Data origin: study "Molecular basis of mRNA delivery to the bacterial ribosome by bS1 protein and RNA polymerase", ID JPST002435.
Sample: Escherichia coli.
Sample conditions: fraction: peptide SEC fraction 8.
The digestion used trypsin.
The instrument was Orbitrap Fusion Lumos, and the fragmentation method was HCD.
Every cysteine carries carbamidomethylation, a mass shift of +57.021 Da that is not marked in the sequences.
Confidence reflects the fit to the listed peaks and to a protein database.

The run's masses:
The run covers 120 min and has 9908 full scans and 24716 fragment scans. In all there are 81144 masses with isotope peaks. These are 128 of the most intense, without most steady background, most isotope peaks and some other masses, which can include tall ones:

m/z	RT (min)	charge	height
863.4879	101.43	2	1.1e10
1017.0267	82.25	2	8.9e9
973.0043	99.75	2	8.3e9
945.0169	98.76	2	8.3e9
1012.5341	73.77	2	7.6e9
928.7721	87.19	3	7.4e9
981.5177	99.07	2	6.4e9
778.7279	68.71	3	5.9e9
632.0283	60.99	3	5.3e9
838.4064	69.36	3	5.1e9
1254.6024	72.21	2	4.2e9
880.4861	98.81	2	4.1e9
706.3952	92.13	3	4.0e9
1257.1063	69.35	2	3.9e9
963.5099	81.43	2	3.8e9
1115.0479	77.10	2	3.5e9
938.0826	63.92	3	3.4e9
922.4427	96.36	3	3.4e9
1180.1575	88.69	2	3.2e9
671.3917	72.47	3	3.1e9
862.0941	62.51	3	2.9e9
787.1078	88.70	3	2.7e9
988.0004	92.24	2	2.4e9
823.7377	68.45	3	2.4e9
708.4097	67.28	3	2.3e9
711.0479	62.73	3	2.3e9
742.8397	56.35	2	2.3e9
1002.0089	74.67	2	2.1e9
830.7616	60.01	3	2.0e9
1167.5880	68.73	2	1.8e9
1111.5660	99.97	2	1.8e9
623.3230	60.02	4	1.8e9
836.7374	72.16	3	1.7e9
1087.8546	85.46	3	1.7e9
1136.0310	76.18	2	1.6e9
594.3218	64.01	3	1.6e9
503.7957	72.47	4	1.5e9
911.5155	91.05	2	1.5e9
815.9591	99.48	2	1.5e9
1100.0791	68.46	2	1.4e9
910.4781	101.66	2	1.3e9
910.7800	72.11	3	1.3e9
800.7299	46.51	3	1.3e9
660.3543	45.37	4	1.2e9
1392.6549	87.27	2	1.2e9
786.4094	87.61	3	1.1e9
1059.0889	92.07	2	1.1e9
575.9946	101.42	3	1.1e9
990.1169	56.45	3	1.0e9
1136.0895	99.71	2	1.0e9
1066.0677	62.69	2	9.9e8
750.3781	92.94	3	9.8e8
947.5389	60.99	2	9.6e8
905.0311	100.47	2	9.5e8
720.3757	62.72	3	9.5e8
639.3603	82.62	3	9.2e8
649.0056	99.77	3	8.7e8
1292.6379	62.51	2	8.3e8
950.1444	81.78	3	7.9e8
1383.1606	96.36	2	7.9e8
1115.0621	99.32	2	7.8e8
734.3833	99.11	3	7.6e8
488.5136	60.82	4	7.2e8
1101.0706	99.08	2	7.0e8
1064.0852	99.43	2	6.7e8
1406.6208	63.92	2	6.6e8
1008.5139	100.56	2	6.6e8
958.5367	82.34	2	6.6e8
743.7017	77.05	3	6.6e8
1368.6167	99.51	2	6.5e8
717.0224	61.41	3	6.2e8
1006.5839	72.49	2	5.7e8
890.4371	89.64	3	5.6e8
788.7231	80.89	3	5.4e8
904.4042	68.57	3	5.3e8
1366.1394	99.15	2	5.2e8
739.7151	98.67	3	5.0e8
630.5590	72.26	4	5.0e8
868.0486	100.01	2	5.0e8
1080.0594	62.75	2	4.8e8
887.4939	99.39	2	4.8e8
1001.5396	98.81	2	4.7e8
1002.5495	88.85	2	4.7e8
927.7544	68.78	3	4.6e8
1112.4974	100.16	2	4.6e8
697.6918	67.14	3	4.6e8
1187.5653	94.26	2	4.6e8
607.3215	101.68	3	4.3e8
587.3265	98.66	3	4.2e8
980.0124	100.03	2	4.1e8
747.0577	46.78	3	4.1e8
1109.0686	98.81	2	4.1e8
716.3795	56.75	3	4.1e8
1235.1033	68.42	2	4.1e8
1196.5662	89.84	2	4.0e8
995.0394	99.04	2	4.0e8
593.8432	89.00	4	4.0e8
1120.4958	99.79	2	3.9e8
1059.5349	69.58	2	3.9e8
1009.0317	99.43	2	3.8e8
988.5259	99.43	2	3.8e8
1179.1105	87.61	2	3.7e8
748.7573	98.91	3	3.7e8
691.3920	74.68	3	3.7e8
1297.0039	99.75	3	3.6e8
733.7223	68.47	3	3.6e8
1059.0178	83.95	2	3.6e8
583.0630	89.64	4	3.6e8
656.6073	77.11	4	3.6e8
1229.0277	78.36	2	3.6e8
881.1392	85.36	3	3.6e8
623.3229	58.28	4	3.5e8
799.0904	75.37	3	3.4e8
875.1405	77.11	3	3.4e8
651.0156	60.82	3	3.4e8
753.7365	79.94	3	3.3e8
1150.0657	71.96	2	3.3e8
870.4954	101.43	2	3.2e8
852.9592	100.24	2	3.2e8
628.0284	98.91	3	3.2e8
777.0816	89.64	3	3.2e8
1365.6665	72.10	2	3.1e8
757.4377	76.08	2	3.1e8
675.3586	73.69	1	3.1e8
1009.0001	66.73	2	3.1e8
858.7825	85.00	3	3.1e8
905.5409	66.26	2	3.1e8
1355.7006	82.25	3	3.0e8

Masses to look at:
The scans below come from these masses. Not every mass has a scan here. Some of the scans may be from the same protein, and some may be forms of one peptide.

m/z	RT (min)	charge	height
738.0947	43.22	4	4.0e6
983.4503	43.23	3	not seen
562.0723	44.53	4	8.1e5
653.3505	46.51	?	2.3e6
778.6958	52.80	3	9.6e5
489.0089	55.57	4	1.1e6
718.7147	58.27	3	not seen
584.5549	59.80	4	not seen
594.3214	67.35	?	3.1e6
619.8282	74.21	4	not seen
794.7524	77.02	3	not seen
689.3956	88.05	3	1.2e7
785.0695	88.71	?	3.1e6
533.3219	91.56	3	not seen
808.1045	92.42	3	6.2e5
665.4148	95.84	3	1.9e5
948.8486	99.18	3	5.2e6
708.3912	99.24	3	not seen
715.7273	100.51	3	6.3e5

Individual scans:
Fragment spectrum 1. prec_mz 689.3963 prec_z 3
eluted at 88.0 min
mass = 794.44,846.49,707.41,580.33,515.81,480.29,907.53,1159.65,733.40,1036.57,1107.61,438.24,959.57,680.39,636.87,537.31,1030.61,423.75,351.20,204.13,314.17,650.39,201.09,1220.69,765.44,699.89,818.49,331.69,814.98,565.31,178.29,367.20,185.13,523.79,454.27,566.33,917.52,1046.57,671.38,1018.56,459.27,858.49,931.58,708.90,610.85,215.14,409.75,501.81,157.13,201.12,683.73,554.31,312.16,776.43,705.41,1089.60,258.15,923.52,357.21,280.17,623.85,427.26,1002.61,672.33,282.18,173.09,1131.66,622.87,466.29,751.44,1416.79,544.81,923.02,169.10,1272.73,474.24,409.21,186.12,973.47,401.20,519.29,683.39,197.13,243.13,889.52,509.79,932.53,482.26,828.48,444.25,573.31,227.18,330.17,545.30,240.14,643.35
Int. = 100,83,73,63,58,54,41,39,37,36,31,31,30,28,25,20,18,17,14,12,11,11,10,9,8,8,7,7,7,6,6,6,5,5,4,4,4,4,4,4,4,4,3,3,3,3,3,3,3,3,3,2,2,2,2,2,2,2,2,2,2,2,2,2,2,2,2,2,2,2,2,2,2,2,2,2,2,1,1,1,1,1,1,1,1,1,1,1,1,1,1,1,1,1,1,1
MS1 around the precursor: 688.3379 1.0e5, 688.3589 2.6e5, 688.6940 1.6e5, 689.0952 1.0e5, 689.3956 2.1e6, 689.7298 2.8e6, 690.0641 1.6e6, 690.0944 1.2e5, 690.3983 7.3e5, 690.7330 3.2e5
Fragment annotation: none made
Putative peptide: not identified

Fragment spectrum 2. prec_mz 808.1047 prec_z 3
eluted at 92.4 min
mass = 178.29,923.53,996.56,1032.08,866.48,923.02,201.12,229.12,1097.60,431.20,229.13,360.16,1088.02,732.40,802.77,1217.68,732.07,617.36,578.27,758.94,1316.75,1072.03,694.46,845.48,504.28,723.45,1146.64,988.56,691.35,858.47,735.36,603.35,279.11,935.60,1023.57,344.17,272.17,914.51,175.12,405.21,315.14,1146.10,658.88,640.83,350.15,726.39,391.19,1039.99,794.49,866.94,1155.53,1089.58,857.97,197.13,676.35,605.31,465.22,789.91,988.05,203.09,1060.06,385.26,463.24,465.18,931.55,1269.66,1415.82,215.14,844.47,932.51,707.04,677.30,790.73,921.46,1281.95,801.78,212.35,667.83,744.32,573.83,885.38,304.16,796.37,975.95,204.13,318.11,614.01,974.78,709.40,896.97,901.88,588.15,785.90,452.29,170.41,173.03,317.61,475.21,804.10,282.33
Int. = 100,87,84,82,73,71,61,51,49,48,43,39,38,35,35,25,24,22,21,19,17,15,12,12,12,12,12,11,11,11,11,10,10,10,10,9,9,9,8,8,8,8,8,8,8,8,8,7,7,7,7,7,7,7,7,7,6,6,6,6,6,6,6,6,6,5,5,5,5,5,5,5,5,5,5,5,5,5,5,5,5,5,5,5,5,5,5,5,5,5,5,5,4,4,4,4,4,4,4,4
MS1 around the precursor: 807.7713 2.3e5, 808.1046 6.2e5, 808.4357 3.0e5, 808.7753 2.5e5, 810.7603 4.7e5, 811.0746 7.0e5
Fragment annotation: 175.12 = y1 +R, 272.17 = y2 +P, 385.26 = y3 +L, 723.45 = y6 +PQI, 794.49 = y7 +A, 931.55 = y8 +H, 1146.64 = y11 +SAG, 573.83 = y11^2+, 1217.68 = y12 +A, 1316.75 = y13 +V, 658.88 = y13^2+, 1415.82 = y14 +V, 758.94 = y15^2+ +T, 866.48 = y17^2+ +NT, 923.02 = y18^2+ +L, 996.56 = y19^2+ +F, 1032.08 = y20^2+ +A, 1097.60 = y21^2+ +M, 732.07 = y21^3+, 229.12 = b2 +DI, 360.16 = b3 +M, 431.20 = b4 +A, 578.27 = b5 +F, 691.35 = b6 +L, 857.97 = y17-NH3^2+, 988.05 = y19-NH3^2+, 1023.57 = y20-NH3^2+, 201.12 = a2, 203.09 = int MA, 350.15 = int MAF, 452.29 = int PQIL, 463.24 = int IMAF, 732.40 = y21^3+ isotope, 858.47 = y17-NH3^2+ isotope, 923.53 = y18^2+ isotope
Putative peptide: DIMAFLNTTVVASAGHAPQILPR - very high, 99%
From: Nuclease SbcCD subunit D (sbcD, P0AG77)

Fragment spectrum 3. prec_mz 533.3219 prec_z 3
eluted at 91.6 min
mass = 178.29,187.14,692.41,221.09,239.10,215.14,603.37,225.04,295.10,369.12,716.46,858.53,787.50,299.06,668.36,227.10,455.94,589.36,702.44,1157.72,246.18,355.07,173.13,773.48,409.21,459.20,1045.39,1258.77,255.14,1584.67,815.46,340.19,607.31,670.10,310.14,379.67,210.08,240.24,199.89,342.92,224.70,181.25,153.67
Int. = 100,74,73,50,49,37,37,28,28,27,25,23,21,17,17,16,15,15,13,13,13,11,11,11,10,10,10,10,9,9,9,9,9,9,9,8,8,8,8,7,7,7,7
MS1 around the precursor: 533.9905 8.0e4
Fragment annotation: 246.18 = y2 +VK, 603.37 = y5 +TE[Methyl]I, 716.46 = y6 +L, 787.50 = y7 +A, 858.53 = y8 +A, 1157.72 = y11 +LSV, 692.41 = y13^2+ +PE, 215.14 = b2 +TL, 187.14 = a2, 340.19 = int LPE
Putative peptide: TLPELSVAALTE[Methyl]IVK - high, 85%; another sequence or form - very low, 15%
From: Galactose-1-phosphate uridylyltransferase (galT, P09148)

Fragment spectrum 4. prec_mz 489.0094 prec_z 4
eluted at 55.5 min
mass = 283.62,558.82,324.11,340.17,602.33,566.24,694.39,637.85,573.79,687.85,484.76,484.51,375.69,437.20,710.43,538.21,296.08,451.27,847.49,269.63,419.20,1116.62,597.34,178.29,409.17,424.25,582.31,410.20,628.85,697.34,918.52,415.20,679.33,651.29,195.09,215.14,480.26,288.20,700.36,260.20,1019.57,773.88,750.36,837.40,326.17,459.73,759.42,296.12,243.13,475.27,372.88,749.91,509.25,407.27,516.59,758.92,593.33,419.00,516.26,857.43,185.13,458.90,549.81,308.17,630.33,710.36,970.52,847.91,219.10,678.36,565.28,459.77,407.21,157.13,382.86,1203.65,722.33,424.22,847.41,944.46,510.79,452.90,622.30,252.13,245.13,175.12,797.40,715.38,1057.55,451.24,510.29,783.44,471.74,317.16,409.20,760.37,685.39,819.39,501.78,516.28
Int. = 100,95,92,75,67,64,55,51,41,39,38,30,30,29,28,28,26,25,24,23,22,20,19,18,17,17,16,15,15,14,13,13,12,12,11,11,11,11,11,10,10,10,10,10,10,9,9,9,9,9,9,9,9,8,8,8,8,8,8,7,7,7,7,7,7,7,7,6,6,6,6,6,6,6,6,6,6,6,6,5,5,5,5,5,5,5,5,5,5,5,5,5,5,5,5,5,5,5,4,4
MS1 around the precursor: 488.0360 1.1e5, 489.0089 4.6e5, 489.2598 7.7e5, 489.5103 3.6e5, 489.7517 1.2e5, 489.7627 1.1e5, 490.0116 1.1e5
Fragment annotation: none made
Putative peptide: no confident match

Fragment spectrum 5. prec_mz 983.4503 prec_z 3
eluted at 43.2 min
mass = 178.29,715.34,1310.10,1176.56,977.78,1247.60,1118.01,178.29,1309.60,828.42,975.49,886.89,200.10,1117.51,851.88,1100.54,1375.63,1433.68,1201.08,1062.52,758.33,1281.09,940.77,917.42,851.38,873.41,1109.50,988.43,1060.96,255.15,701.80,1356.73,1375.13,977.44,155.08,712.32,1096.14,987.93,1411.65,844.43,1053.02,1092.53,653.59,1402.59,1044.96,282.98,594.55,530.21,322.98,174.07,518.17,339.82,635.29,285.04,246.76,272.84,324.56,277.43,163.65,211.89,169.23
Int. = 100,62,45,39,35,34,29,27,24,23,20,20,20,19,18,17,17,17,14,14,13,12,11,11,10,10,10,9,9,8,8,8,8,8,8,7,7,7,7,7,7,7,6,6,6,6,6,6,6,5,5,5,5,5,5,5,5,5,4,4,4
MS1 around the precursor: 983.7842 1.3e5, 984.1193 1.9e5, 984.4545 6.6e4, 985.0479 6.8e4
Fragment annotation: 715.34 = y6, 828.42 = y7 +L, 975.49 = y8 +F, 1062.52 = y9 +S, 1176.56 = y10 +N, 1247.60 = y11 +A, 1433.68 = y12 +W, 1100.54 = y19^2+, 1201.08 = y21^2+ +SN, 1281.09 = y22^2+ +C, 1309.60 = y23^2+ +G, 1375.13 = y24^2+ +M, 940.77 = y25^3+ +A, 200.10 = b3 +GAA, 1402.59 = b14, 701.80 = b14^2+, 758.33 = b15^2+ +I, 851.38 = b16^2+ +W, 886.89 = b17^2+ +A, 1060.96 = b20^2+ +NSF, 1117.51 = b21^2+ +L, 977.44 = p-H2O^3+, 977.78 = p-NH3^3+, 851.88 = b16^2+ isotope, 1118.01 = b21^2+ isotope, 1310.10 = y23^2+ isotope, 1375.63 = y24^2+ isotope
Putative peptide: GAAMGCSNPHPHGQIWANSFLPNEAER - very high, 99%
From: Galactose-1-phosphate uridylyltransferase (galT, P09148)

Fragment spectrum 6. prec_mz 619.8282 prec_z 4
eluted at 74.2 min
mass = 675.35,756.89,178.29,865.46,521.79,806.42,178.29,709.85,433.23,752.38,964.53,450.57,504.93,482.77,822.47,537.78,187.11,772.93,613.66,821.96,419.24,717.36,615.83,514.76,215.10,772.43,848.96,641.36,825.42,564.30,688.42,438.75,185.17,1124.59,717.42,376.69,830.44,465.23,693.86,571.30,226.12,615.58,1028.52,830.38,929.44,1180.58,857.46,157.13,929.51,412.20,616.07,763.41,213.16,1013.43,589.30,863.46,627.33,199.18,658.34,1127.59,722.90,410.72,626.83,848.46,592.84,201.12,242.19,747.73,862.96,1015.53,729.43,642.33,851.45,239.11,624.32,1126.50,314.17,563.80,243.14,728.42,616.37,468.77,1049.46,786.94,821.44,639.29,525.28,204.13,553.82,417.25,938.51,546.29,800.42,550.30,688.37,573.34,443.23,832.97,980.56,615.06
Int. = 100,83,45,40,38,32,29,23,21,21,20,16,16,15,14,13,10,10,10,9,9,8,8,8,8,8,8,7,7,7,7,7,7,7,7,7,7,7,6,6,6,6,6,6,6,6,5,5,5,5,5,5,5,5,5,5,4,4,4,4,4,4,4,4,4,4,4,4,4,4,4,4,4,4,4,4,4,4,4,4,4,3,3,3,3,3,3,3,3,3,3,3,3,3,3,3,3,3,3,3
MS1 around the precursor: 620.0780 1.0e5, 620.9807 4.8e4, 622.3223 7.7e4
Fragment annotation: 204.13 = y2 +GK, 573.34 = y5 +LQQ, 688.37 = y6 +D, 825.42 = y7 +H, 938.51 = y8 +L, 1124.59 = y9 +W, 626.83 = y10^2+ +Q, 675.35 = y11^2+ +P, 450.57 = y11^3+, 756.89 = y12^2+ +Y, 504.93 = y12^3+, 806.42 = y13^2+ +V, 862.96 = y14^2+ +L, 624.32 = b5, 752.38 = b6 +Q, 376.69 = b6^2+, 865.46 = b7 +L, 433.23 = b7^2+, 964.53 = b8 +V, 482.77 = b8^2+, 1127.59 = b9 +Y, 564.30 = b9^2+, 187.11 = y2-NH3, 443.23 = y4-NH3, 185.17 = int LV-CO, 213.16 = int LV, 226.12 = int PQ, 412.20 = int PQW, 525.28 = int PQWL, 639.29 = int PHFEQ, 627.33 = y10^2+ isotope, 863.46 = y14^2+ isotope
Putative peptide: LPHFEQLVYPQWLHDLQQGK - very high, 99%
From: Thiosulfate sulfurtransferase YnjE (ynjE, P78067)

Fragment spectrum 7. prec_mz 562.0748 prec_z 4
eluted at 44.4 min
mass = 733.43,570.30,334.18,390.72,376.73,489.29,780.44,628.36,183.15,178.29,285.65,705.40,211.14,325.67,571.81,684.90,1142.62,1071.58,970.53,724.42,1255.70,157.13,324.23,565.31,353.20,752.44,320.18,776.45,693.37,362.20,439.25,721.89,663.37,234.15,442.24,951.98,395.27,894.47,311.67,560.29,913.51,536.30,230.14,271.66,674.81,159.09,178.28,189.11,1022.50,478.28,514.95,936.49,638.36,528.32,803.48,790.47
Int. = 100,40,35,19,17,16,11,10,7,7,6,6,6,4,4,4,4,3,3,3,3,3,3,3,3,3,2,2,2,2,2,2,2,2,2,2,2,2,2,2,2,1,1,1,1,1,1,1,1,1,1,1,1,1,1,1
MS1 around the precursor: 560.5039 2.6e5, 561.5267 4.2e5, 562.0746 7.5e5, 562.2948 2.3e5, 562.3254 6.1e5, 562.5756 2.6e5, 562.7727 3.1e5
Fragment annotation: 234.15 = y2 +SK, 362.20 = y4 +GA, 663.37 = y7 +TTV, 776.45 = y8 +L, 913.51 = y9 +H, 970.53 = y10 +G, 1071.58 = y11 +T, 536.30 = y11^2+, 1142.62 = y12 +A, 571.81 = y12^2+, 1255.70 = y13 +I, 628.36 = y13^2+, 684.90 = y14^2+ +I, 733.43 = y15^2+ +P, 489.29 = y15^3+, 442.24 = b4, 570.30 = b5 +Q, 285.65 = b5^2+, 334.18 = b6^2+ +P, 780.44 = b7 +L, 390.72 = b7^2+, 439.25 = b8^2+ +P, 724.42 = y15-H2O^2+, 325.67 = b6-NH3^2+, 752.44 = a7, 183.15 = int PL-CO, 211.14 = int PL, 324.23 = int LPI, 395.27 = int PIIA
Putative peptide: LRGDQPLPIIATGHLTTVGASK - very high, 99%
From: Nuclease SbcCD subunit D (sbcD, P0AG77)

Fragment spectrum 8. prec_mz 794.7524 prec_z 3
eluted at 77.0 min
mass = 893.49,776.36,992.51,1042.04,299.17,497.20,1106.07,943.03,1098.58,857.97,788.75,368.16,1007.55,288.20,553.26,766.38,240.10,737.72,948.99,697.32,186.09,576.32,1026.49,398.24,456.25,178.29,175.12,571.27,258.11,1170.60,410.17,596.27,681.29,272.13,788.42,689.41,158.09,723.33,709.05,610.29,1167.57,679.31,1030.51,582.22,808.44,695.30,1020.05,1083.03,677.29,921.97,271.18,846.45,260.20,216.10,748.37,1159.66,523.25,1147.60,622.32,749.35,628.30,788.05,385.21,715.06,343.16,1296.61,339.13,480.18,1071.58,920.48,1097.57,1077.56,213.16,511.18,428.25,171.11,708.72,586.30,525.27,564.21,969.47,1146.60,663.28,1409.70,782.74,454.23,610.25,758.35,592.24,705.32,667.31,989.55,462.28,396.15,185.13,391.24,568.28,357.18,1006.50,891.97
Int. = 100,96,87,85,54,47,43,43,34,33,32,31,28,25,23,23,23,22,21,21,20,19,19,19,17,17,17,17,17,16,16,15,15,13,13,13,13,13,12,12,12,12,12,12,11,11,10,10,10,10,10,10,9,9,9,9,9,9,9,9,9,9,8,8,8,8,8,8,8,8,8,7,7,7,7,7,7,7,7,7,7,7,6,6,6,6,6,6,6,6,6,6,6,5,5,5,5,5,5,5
Fragment annotation: 175.12 = y1 +R, 1030.51 = y9, 1167.57 = y10 +H, 1296.61 = y11 +E, 1409.70 = y12 +L, 891.97 = y15^2+ +FLL, 920.48 = y16^2+ +G, 948.99 = y17^2+ +G, 992.51 = y18^2+ +S, 1042.04 = y19^2+ +V, 1098.58 = y20^2+ +L, 186.09 = b2 +NA, 299.17 = b3 +L, 398.24 = b4 +V, 525.27 = b6-NH3, 158.09 = a2, 271.18 = a3, 788.42 = p-H2O^3+, 788.75 = p-NH3^3+, 240.10 = int GEA-H2O, 258.11 = int GEA, 357.18 = int GEAV
Putative peptide: NALVSGGFLLLEHGWQQGEAVR at M+1 - very high, 99%
From: Release factor glutamine methyltransferase (prmC, P0ACC1)

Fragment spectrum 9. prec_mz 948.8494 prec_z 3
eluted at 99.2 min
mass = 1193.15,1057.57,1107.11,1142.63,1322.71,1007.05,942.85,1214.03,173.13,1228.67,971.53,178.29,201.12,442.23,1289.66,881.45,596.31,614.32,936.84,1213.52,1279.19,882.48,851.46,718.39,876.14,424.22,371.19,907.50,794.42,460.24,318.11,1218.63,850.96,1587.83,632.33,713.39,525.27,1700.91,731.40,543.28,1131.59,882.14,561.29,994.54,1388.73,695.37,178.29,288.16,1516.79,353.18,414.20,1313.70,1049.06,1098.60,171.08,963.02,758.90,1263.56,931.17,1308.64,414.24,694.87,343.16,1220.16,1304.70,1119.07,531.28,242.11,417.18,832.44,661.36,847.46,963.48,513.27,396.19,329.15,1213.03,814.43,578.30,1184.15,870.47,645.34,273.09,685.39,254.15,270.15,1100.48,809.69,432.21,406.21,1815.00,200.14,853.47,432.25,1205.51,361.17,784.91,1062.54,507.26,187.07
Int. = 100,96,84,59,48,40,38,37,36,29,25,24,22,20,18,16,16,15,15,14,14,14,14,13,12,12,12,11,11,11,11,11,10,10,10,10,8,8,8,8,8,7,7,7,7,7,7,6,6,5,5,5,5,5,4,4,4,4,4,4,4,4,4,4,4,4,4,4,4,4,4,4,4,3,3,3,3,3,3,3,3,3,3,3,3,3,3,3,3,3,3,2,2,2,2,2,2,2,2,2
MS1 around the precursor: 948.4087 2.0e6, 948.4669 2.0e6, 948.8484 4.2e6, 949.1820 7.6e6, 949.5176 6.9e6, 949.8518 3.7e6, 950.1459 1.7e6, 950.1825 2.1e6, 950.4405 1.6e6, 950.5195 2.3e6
Fragment annotation: 661.36 = y6, 718.39 = y7 +G, 881.45 = y8 +Y, 994.54 = y9 +I, 1131.59 = y10 +H, 1218.63 = y11 +S, 1289.66 = y12 +A, 645.34 = y12^2+, 1388.73 = y13 +V, 694.87 = y13^2+, 1516.79 = y14 +Q, 758.90 = y14^2+, 1587.83 = y15 +A, 794.42 = y15^2+, 1700.91 = y16 +I, 850.96 = y16^2+, 907.50 = y17^2+ +I, 971.53 = y18^2+ +Q, 1007.05 = y19^2+ +A, 1057.57 = y20^2+ +T, 1107.11 = y21^2+ +V, 1142.63 = y22^2+ +A, 1193.15 = y23^2+ +T, 1228.67 = y24^2+ +A, 1279.19 = y25^2+ +T, 1322.71 = y26^2+ +S, 882.14 = y26^3+, 201.12 = b2 +SI, 288.16 = b3 +S, 460.24 = b5 +TA, 561.29 = b6 +T, 632.33 = b7 +A, 731.40 = b8 +V, 832.44 = b9 +T, 963.02 = y18-NH3^2+, 1049.06 = y20-NH3^2+, 1098.60 = y21-NH3^2+, 1184.15 = y23-H2O^2+, 1220.16 = y24-NH3^2+, 1313.70 = y26-H2O^2+, 270.15 = b3-H2O, 371.19 = b4-H2O, 442.23 = b5-H2O, 543.28 = b6-H2O, 614.32 = b7-H2O, 713.39 = b8-H2O, 814.43 = b9-H2O, 173.13 = a2, 432.25 = a5, 942.85 = p-H2O^3+, 361.17 = int STAT, 414.24 = int TAQI, 851.46 = y16^2+ isotope, 882.48 = y26^3+ isotope
Putative peptide: SISTATAVTAQIIAQVASHIYGGTTINR - very high, 99%
From: Anaerobic ribonucleoside-triphosphate reductase (nrdD, P28903)

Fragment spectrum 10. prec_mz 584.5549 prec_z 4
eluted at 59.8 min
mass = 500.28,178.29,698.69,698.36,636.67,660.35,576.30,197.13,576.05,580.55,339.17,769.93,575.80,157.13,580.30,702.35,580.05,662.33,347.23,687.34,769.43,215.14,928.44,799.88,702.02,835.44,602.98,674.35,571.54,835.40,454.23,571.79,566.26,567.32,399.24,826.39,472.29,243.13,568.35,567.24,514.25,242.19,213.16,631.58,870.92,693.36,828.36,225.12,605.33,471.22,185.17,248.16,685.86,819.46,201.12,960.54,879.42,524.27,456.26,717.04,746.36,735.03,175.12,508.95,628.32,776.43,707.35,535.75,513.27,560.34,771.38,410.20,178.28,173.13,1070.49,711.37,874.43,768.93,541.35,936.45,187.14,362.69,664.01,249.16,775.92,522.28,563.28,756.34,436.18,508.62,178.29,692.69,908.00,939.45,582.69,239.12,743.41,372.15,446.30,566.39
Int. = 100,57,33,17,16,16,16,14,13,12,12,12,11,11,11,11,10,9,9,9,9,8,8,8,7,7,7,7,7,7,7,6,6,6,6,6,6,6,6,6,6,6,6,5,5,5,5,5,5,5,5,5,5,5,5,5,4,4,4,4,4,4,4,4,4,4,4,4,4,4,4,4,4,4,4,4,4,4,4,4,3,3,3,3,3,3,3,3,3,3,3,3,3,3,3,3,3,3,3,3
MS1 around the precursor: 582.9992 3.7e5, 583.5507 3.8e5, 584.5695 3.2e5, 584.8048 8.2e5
Fragment annotation: 248.16 = y2 +TK, 347.23 = y3 +V, 446.30 = y4 +V, 560.34 = y5 +N, 960.54 = y9, 685.86 = y12^2+ +CLH, 835.44 = y14^2+ +WI, 602.98 = y15^3+ +H, 636.67 = y16^3+ +T, 660.35 = y17^3+ +A, 698.36 = y18^3+ +N, 243.13 = b2 +EL, 225.12 = b2-H2O, 339.17 = b3-H2O, 410.20 = b4-H2O, 879.42 = b15-H2O^2+, 936.45 = b16-H2O^2+, 215.14 = a2, 580.05 = p-H2O^4+, 580.30 = p-NH3^4+, 580.55 = p-NH3^4+ isotope, 698.69 = y18^3+ isotope
Putative peptide: ELNATHWICLHDITANVVTK - very high, 99%
From: Putative glycosyltransferase WbbK (wbbK, P37751)

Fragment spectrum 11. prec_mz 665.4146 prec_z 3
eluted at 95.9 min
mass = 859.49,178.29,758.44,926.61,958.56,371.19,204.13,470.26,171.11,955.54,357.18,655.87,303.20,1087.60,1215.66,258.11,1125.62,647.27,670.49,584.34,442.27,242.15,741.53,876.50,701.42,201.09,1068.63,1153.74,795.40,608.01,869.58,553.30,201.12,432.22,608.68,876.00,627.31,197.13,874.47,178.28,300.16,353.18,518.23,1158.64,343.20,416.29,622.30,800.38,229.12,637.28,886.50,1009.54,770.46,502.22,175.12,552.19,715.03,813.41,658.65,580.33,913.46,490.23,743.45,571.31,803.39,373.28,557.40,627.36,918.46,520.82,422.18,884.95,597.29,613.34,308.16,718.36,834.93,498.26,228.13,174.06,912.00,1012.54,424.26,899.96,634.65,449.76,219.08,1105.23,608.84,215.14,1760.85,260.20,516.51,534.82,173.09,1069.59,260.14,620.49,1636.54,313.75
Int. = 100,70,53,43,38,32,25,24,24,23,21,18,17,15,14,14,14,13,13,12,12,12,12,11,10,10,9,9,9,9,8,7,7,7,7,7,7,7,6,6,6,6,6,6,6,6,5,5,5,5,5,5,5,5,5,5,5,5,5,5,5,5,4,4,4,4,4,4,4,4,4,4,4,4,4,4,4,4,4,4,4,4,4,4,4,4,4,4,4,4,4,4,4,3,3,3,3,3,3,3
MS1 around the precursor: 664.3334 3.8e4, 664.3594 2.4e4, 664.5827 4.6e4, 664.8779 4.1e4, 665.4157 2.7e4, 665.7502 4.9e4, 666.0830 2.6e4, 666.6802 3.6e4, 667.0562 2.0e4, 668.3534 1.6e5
Fragment annotation: 260.20 = y2 +LK, 373.28 = y3 +L, 557.40 = y5 +AL, 670.49 = y6 +L, 741.53 = y7 +A, 869.58 = y8 +Q, 926.61 = y9 +G, 1153.74 = y12 +GGI, 260.14 = b2 +MK, 770.46 = b8, 449.76 = b10^2+ +AG, 955.54 = b11 +G, 1068.63 = b12 +I, 534.82 = b12^2+, 627.36 = b14^2+ +GQ, 228.13 = int GGI, 242.15 = int LGA
Putative peptide: MKVAVLGAAGGIGQALALLLK - very high, 99%
From: Malate dehydrogenase (mdh, P61891)

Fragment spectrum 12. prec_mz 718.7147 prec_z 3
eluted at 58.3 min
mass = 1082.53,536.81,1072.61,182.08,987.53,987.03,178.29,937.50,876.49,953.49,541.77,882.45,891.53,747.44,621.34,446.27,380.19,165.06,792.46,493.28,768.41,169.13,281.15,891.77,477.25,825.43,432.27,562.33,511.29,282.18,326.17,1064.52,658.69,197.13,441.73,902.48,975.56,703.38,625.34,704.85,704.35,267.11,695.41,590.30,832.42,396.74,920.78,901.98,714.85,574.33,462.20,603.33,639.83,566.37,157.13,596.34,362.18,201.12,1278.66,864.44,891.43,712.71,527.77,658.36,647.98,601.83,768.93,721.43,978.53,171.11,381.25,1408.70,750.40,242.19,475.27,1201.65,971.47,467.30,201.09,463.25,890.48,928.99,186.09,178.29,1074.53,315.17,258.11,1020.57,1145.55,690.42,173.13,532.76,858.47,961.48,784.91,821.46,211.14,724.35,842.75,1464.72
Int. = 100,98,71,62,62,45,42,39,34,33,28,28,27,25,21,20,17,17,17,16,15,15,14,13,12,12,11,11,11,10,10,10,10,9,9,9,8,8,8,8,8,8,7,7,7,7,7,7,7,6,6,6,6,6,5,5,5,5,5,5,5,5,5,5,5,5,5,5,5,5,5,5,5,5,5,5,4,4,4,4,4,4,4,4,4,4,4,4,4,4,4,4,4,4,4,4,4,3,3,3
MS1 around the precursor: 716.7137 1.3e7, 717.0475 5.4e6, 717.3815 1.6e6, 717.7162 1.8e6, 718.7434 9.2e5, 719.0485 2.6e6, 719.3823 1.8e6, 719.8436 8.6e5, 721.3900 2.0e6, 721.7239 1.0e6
Fragment annotation: 182.08 = y1 +Y, 281.15 = y2 +V, 562.33 = y5 +PIA, 690.42 = y6 +K, 747.44 = y7 +G, 876.49 = y8 +E, 975.56 = y9 +V, 1072.61 = y10 +P, 536.81 = y10^2+, 1201.65 = y11 +E, 267.11 = b2 +EH, 380.19 = b3 +L, 493.28 = b4 +I, 621.34 = b5 +Q, 768.41 = b6 +F, 825.43 = b7 +G, 882.45 = b8 +G, 441.73 = b8^2+, 953.49 = b9 +A, 477.25 = b9^2+, 1082.53 = b10 +E, 541.77 = b10^2+, 590.30 = b11^2+ +P, 1278.66 = b12 +V, 639.83 = b12^2+, 704.35 = b13^2+ +E, 1464.72 = b14 +G, 901.98 = b17^2+ +KPI, 937.50 = b18^2+ +A, 987.03 = b19^2+ +V, 858.47 = y8-H2O, 362.18 = b3-H2O, 475.27 = b4-H2O, 603.33 = b5-H2O, 750.40 = b6-H2O, 864.44 = b8-H2O, 1064.52 = b10-H2O, 532.76 = b10-H2O^2+, 724.35 = b14-NH3^2+, 928.99 = b18-NH3^2+, 712.71 = p-H2O^3+, 169.13 = int PV-CO, 171.11 = int AV, 186.09 = int GGA, 197.13 = int PV, 201.09 = int AE, 211.14 = int PI, 258.11 = int GAE, 282.18 = int PIA, 315.17 = int EGK, 326.17 = int EPV, 381.25 = int PIAV, 511.29 = int PVEGK, 704.85 = b13^2+ isotope, 902.48 = b17^2+ isotope, 987.53 = b19^2+ isotope
Putative peptide: EHLIQFGGAEPVEGKPIAVY - very high, 98%
From: Glucokinase (glk, P0A6V9)

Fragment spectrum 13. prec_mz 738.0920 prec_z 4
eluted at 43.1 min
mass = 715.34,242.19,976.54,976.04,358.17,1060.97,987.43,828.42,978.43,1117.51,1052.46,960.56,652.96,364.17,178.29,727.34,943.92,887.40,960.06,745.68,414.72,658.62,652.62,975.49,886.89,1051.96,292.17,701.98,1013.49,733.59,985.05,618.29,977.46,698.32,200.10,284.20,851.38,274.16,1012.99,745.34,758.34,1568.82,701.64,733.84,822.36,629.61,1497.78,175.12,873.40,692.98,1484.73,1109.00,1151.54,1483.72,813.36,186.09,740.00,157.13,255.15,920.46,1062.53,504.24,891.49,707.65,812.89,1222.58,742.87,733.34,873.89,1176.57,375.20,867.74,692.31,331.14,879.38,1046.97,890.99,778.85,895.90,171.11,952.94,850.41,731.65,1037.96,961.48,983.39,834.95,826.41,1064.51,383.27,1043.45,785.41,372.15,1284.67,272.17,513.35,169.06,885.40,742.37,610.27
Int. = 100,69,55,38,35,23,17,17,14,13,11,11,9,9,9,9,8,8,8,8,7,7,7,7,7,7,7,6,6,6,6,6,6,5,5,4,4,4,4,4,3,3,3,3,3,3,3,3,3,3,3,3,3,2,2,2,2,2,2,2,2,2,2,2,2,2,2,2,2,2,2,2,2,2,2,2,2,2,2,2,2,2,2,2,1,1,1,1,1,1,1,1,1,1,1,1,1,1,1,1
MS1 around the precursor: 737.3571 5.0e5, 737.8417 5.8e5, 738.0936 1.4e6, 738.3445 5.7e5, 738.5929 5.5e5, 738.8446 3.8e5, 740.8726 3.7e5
Fragment annotation: 175.12 = y1 +R, 375.20 = y3 +AE, 504.24 = y4 +E, 618.29 = y5 +N, 715.34 = y6 +P, 358.17 = y6^2+, 828.42 = y7 +L, 414.72 = y7^2+, 975.49 = y8 +F, 1062.53 = y9 +S, 1176.57 = y10 +N, 873.40 = y23^3+, 200.10 = b3 +GAA, 331.14 = b4 +M, 983.39 = b10, 758.34 = b15^2+, 851.38 = b16^2+ +W, 886.89 = b17^2+ +A, 943.92 = b18^2+ +N, 629.61 = b18^3+, 987.43 = b19^2+ +S, 658.62 = b19^3+, 1060.97 = b20^2+ +F, 707.65 = b20^3+, 1117.51 = b21^2+ +L, 745.34 = b21^3+, 698.32 = y6-NH3, 978.43 = b19-H2O^2+, 1051.96 = b20-H2O^2+, 1052.46 = b20-NH3^2+, 1109.00 = b21-NH3^2+, 733.34 = p-H2O^4+, 733.59 = p-NH3^4+, 186.09 = int GQ, 733.84 = p-NH3^4+ isotope, 745.68 = b21^3+ isotope, 887.40 = b17^2+ isotope
Putative peptide: GAAMGCSNPHPHGQIWANSFLPNEAER at M+1 - very high, 99%
From: Galactose-1-phosphate uridylyltransferase (galT, P09148)

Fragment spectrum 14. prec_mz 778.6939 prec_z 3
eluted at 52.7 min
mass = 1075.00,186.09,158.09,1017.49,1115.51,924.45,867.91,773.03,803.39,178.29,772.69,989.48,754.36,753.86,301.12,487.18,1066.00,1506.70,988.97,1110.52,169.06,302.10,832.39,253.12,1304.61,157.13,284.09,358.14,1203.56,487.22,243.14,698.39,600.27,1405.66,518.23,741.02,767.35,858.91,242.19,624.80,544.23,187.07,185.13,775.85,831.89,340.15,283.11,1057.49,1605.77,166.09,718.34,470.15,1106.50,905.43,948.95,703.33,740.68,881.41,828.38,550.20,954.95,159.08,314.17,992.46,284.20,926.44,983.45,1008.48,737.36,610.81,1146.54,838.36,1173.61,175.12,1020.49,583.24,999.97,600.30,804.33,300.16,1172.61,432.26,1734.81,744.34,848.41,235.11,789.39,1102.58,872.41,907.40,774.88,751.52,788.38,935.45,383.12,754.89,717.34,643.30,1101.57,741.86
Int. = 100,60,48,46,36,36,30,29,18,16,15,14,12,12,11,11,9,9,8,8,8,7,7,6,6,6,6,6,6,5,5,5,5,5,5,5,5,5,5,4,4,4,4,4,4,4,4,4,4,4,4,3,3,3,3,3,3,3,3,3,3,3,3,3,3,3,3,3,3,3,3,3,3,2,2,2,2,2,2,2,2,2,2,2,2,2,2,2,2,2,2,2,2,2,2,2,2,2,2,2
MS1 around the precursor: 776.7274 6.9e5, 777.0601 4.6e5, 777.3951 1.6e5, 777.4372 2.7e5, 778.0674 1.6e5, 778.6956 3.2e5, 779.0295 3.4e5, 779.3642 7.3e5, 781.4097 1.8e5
Fragment annotation: 166.09 = y1 +F, 253.12 = y2 +S, 340.15 = y3 +S, 487.22 = y4 +F, 600.30 = y5 +I, 737.36 = y6 +H, 881.41 = y8 +GS, 1146.54 = y10 +HQ, 1203.56 = y11 +G, 1304.61 = y12 +T, 1405.66 = y13 +T, 703.33 = y13^2+, 1506.70 = y14 +T, 753.86 = y14^2+, 1605.77 = y15 +V, 803.39 = y15^2+, 1734.81 = y16 +E, 867.91 = y16^2+, 924.45 = y17^2+ +L, 988.97 = y18^2+ +E, 1017.49 = y19^2+ +G, 1075.00 = y20^2+ +D, 1110.52 = y21^2+ +A, 740.68 = y21^3+, 186.09 = b2 +NA, 301.12 = b3 +D, 358.14 = b4 +G, 487.18 = b5 +E, 600.27 = b6 +L, 828.38 = b8 +EV, 235.11 = y2-H2O, 992.46 = y9-NH3, 858.91 = y16-H2O^2+, 1008.48 = y19-H2O^2+, 1066.00 = y20-H2O^2+, 169.06 = b2-NH3, 283.11 = b3-H2O, 284.09 = b3-NH3, 470.15 = b5-NH3, 583.24 = b6-NH3, 158.09 = a2, 772.69 = p-H2O^3+, 773.03 = p-NH3^3+, 159.08 = int TG, 187.07 = int AD, 243.14 = int EL, 300.16 = int GEL, 302.10 = int DGE, 741.02 = y21^3+ isotope, 754.36 = y14^2+ isotope, 989.48 = y18^2+ isotope
Putative peptide: NADGELEVTTTGHQGSHIFSSF - very high, 99%
From: Molybdopterin molybdenumtransferase (moeA, P12281)

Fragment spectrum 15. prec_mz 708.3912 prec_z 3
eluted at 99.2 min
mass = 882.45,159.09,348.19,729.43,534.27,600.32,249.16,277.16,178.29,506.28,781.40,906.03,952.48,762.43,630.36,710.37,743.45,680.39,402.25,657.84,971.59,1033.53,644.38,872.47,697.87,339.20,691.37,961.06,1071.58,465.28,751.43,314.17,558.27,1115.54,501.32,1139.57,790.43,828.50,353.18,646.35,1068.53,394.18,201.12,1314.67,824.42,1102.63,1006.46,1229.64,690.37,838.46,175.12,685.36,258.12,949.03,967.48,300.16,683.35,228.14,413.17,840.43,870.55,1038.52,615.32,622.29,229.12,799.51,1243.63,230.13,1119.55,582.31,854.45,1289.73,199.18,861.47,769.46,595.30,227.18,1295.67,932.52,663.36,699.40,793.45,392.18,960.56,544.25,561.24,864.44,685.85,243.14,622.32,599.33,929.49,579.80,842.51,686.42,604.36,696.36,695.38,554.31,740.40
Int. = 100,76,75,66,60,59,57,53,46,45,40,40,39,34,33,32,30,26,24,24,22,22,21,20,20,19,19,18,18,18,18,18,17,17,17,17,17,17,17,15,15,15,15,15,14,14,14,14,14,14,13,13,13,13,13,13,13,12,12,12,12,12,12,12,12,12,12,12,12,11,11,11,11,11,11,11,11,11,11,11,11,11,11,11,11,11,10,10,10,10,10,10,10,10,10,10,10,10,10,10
Fragment annotation: 175.12 = y1 +R, 402.25 = y3 +VQ, 501.32 = y4 +V, 630.36 = y5 +E, 729.43 = y6 +V, 828.50 = y7 +V, 1071.58 = y9 +DQ, 762.43 = y13^2+, 600.32 = b6, 840.43 = b8 +PE[Methyl], 1295.67 = b12, 582.31 = b6-H2O
Putative peptide: VMGQALPE[Methyl]LVDQVVEVVQR - high, 85%; another sequence or form - very low, 15%
From: UPF0250 protein YbeD (ybeD, P0A8J6)

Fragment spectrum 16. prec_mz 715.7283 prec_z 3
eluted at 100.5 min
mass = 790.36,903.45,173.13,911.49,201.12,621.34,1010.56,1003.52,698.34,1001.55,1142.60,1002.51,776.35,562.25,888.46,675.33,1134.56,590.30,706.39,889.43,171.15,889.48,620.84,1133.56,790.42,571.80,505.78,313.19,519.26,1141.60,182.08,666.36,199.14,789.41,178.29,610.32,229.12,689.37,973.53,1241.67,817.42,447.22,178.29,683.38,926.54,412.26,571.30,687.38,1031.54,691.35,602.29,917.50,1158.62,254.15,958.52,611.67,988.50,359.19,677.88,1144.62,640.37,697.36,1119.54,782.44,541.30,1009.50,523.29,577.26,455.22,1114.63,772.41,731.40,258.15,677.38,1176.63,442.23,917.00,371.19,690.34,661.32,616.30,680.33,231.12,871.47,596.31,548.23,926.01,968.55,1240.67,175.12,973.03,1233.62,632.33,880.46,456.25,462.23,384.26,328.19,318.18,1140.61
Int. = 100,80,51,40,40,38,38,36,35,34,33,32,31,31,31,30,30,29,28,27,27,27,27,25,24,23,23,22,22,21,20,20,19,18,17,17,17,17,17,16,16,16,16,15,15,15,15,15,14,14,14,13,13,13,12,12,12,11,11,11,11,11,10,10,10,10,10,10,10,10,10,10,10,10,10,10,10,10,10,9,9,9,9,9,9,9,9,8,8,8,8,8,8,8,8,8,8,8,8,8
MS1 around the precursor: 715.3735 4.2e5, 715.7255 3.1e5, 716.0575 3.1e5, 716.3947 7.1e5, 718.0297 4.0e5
Compared with scan 9, the neutral mass is about 699.36 Da lighter. Recurring here: scan 9's b2, b7 and b8. Shifted by that mass: scan 9's y8 to 182.08 (y1 here), y11 to 519.26 (y4 here), y12 to 590.30 (y5 here), y13 to 689.37 (y6 here), y14 to 817.42 (y7 here).
Fragment annotation: 182.08 = y1 +Y, 519.26 = y4 +SHI, 590.30 = y5 +A, 689.37 = y6 +V, 817.42 = y7 +Q, 888.46 = y8 +A, 1001.55 = y9 +I, 1114.63 = y10 +I, 973.03 = y19^2+, 201.12 = b2 +SI, 632.33 = b7, 731.40 = b8 +V, 1031.54 = b11 +TAQ, 1144.62 = b12 +I, 926.01 = b19^2+, 371.19 = b4-H2O, 442.23 = b5-H2O, 917.00 = b19-H2O^2+, 917.50 = b19-NH3^2+, 173.13 = a2, 258.15 = int VAS, 313.19 = int AQI, 412.26 = int IAQV, 973.53 = y19^2+ isotope
Putative peptide: SISTATAVTAQIIAQVASHIY - very high, 99%
From: Anaerobic ribonucleoside-triphosphate reductase (nrdD, P28903)

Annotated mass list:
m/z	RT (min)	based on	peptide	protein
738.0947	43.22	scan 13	GAAMGCSNPHPHGQIWANSFLPNEAER at M+1	galT
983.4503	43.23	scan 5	GAAMGCSNPHPHGQIWANSFLPNEAER	galT
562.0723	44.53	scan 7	LRGDQPLPIIATGHLTTVGASK	sbcD
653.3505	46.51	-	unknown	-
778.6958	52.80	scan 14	NADGELEVTTTGHQGSHIFSSF	moeA
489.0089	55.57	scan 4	unknown	-
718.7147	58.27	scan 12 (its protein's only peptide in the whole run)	EHLIQFGGAEPVEGKPIAVY	glk (rests on one peptide)
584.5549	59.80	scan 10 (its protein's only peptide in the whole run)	ELNATHWICLHDITANVVTK	wbbK (rests on one peptide)
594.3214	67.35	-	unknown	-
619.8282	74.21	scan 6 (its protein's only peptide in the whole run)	LPHFEQLVYPQWLHDLQQGK	ynjE (rests on one peptide)
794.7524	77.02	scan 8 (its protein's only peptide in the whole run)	NALVSGGFLLLEHGWQQGEAVR at M+1	prmC (rests on one peptide)
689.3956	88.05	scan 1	unknown	-
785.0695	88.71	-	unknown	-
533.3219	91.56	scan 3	TLPELSVAALTE[Methyl]IVK	galT
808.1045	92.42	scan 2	DIMAFLNTTVVASAGHAPQILPR	sbcD
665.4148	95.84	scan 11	MKVAVLGAAGGIGQALALLLK	mdh
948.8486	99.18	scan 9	SISTATAVTAQIIAQVASHIYGGTTINR	nrdD
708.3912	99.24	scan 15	VMGQALPE[Methyl]LVDQVVEVVQR	ybeD
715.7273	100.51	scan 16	SISTATAVTAQIIAQVASHIY	nrdD

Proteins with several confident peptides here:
- Scans 2 and 7: 2 peptides of Nuclease SbcCD subunit D (sbcD, P0AG77). These scans cover residues 95-117 and 171-192 of its 400 residues.
- Scans 3, 5 and 13: 2 peptides of Galactose-1-phosphate uridylyltransferase (galT, P09148). These scans cover residues 118-132 and 155-181 of its 348 residues.
- Scans 9 and 16: 2 peptides of Anaerobic ribonucleoside-triphosphate reductase (nrdD, P28903). These scans cover residues 200-227 of its 712 residues.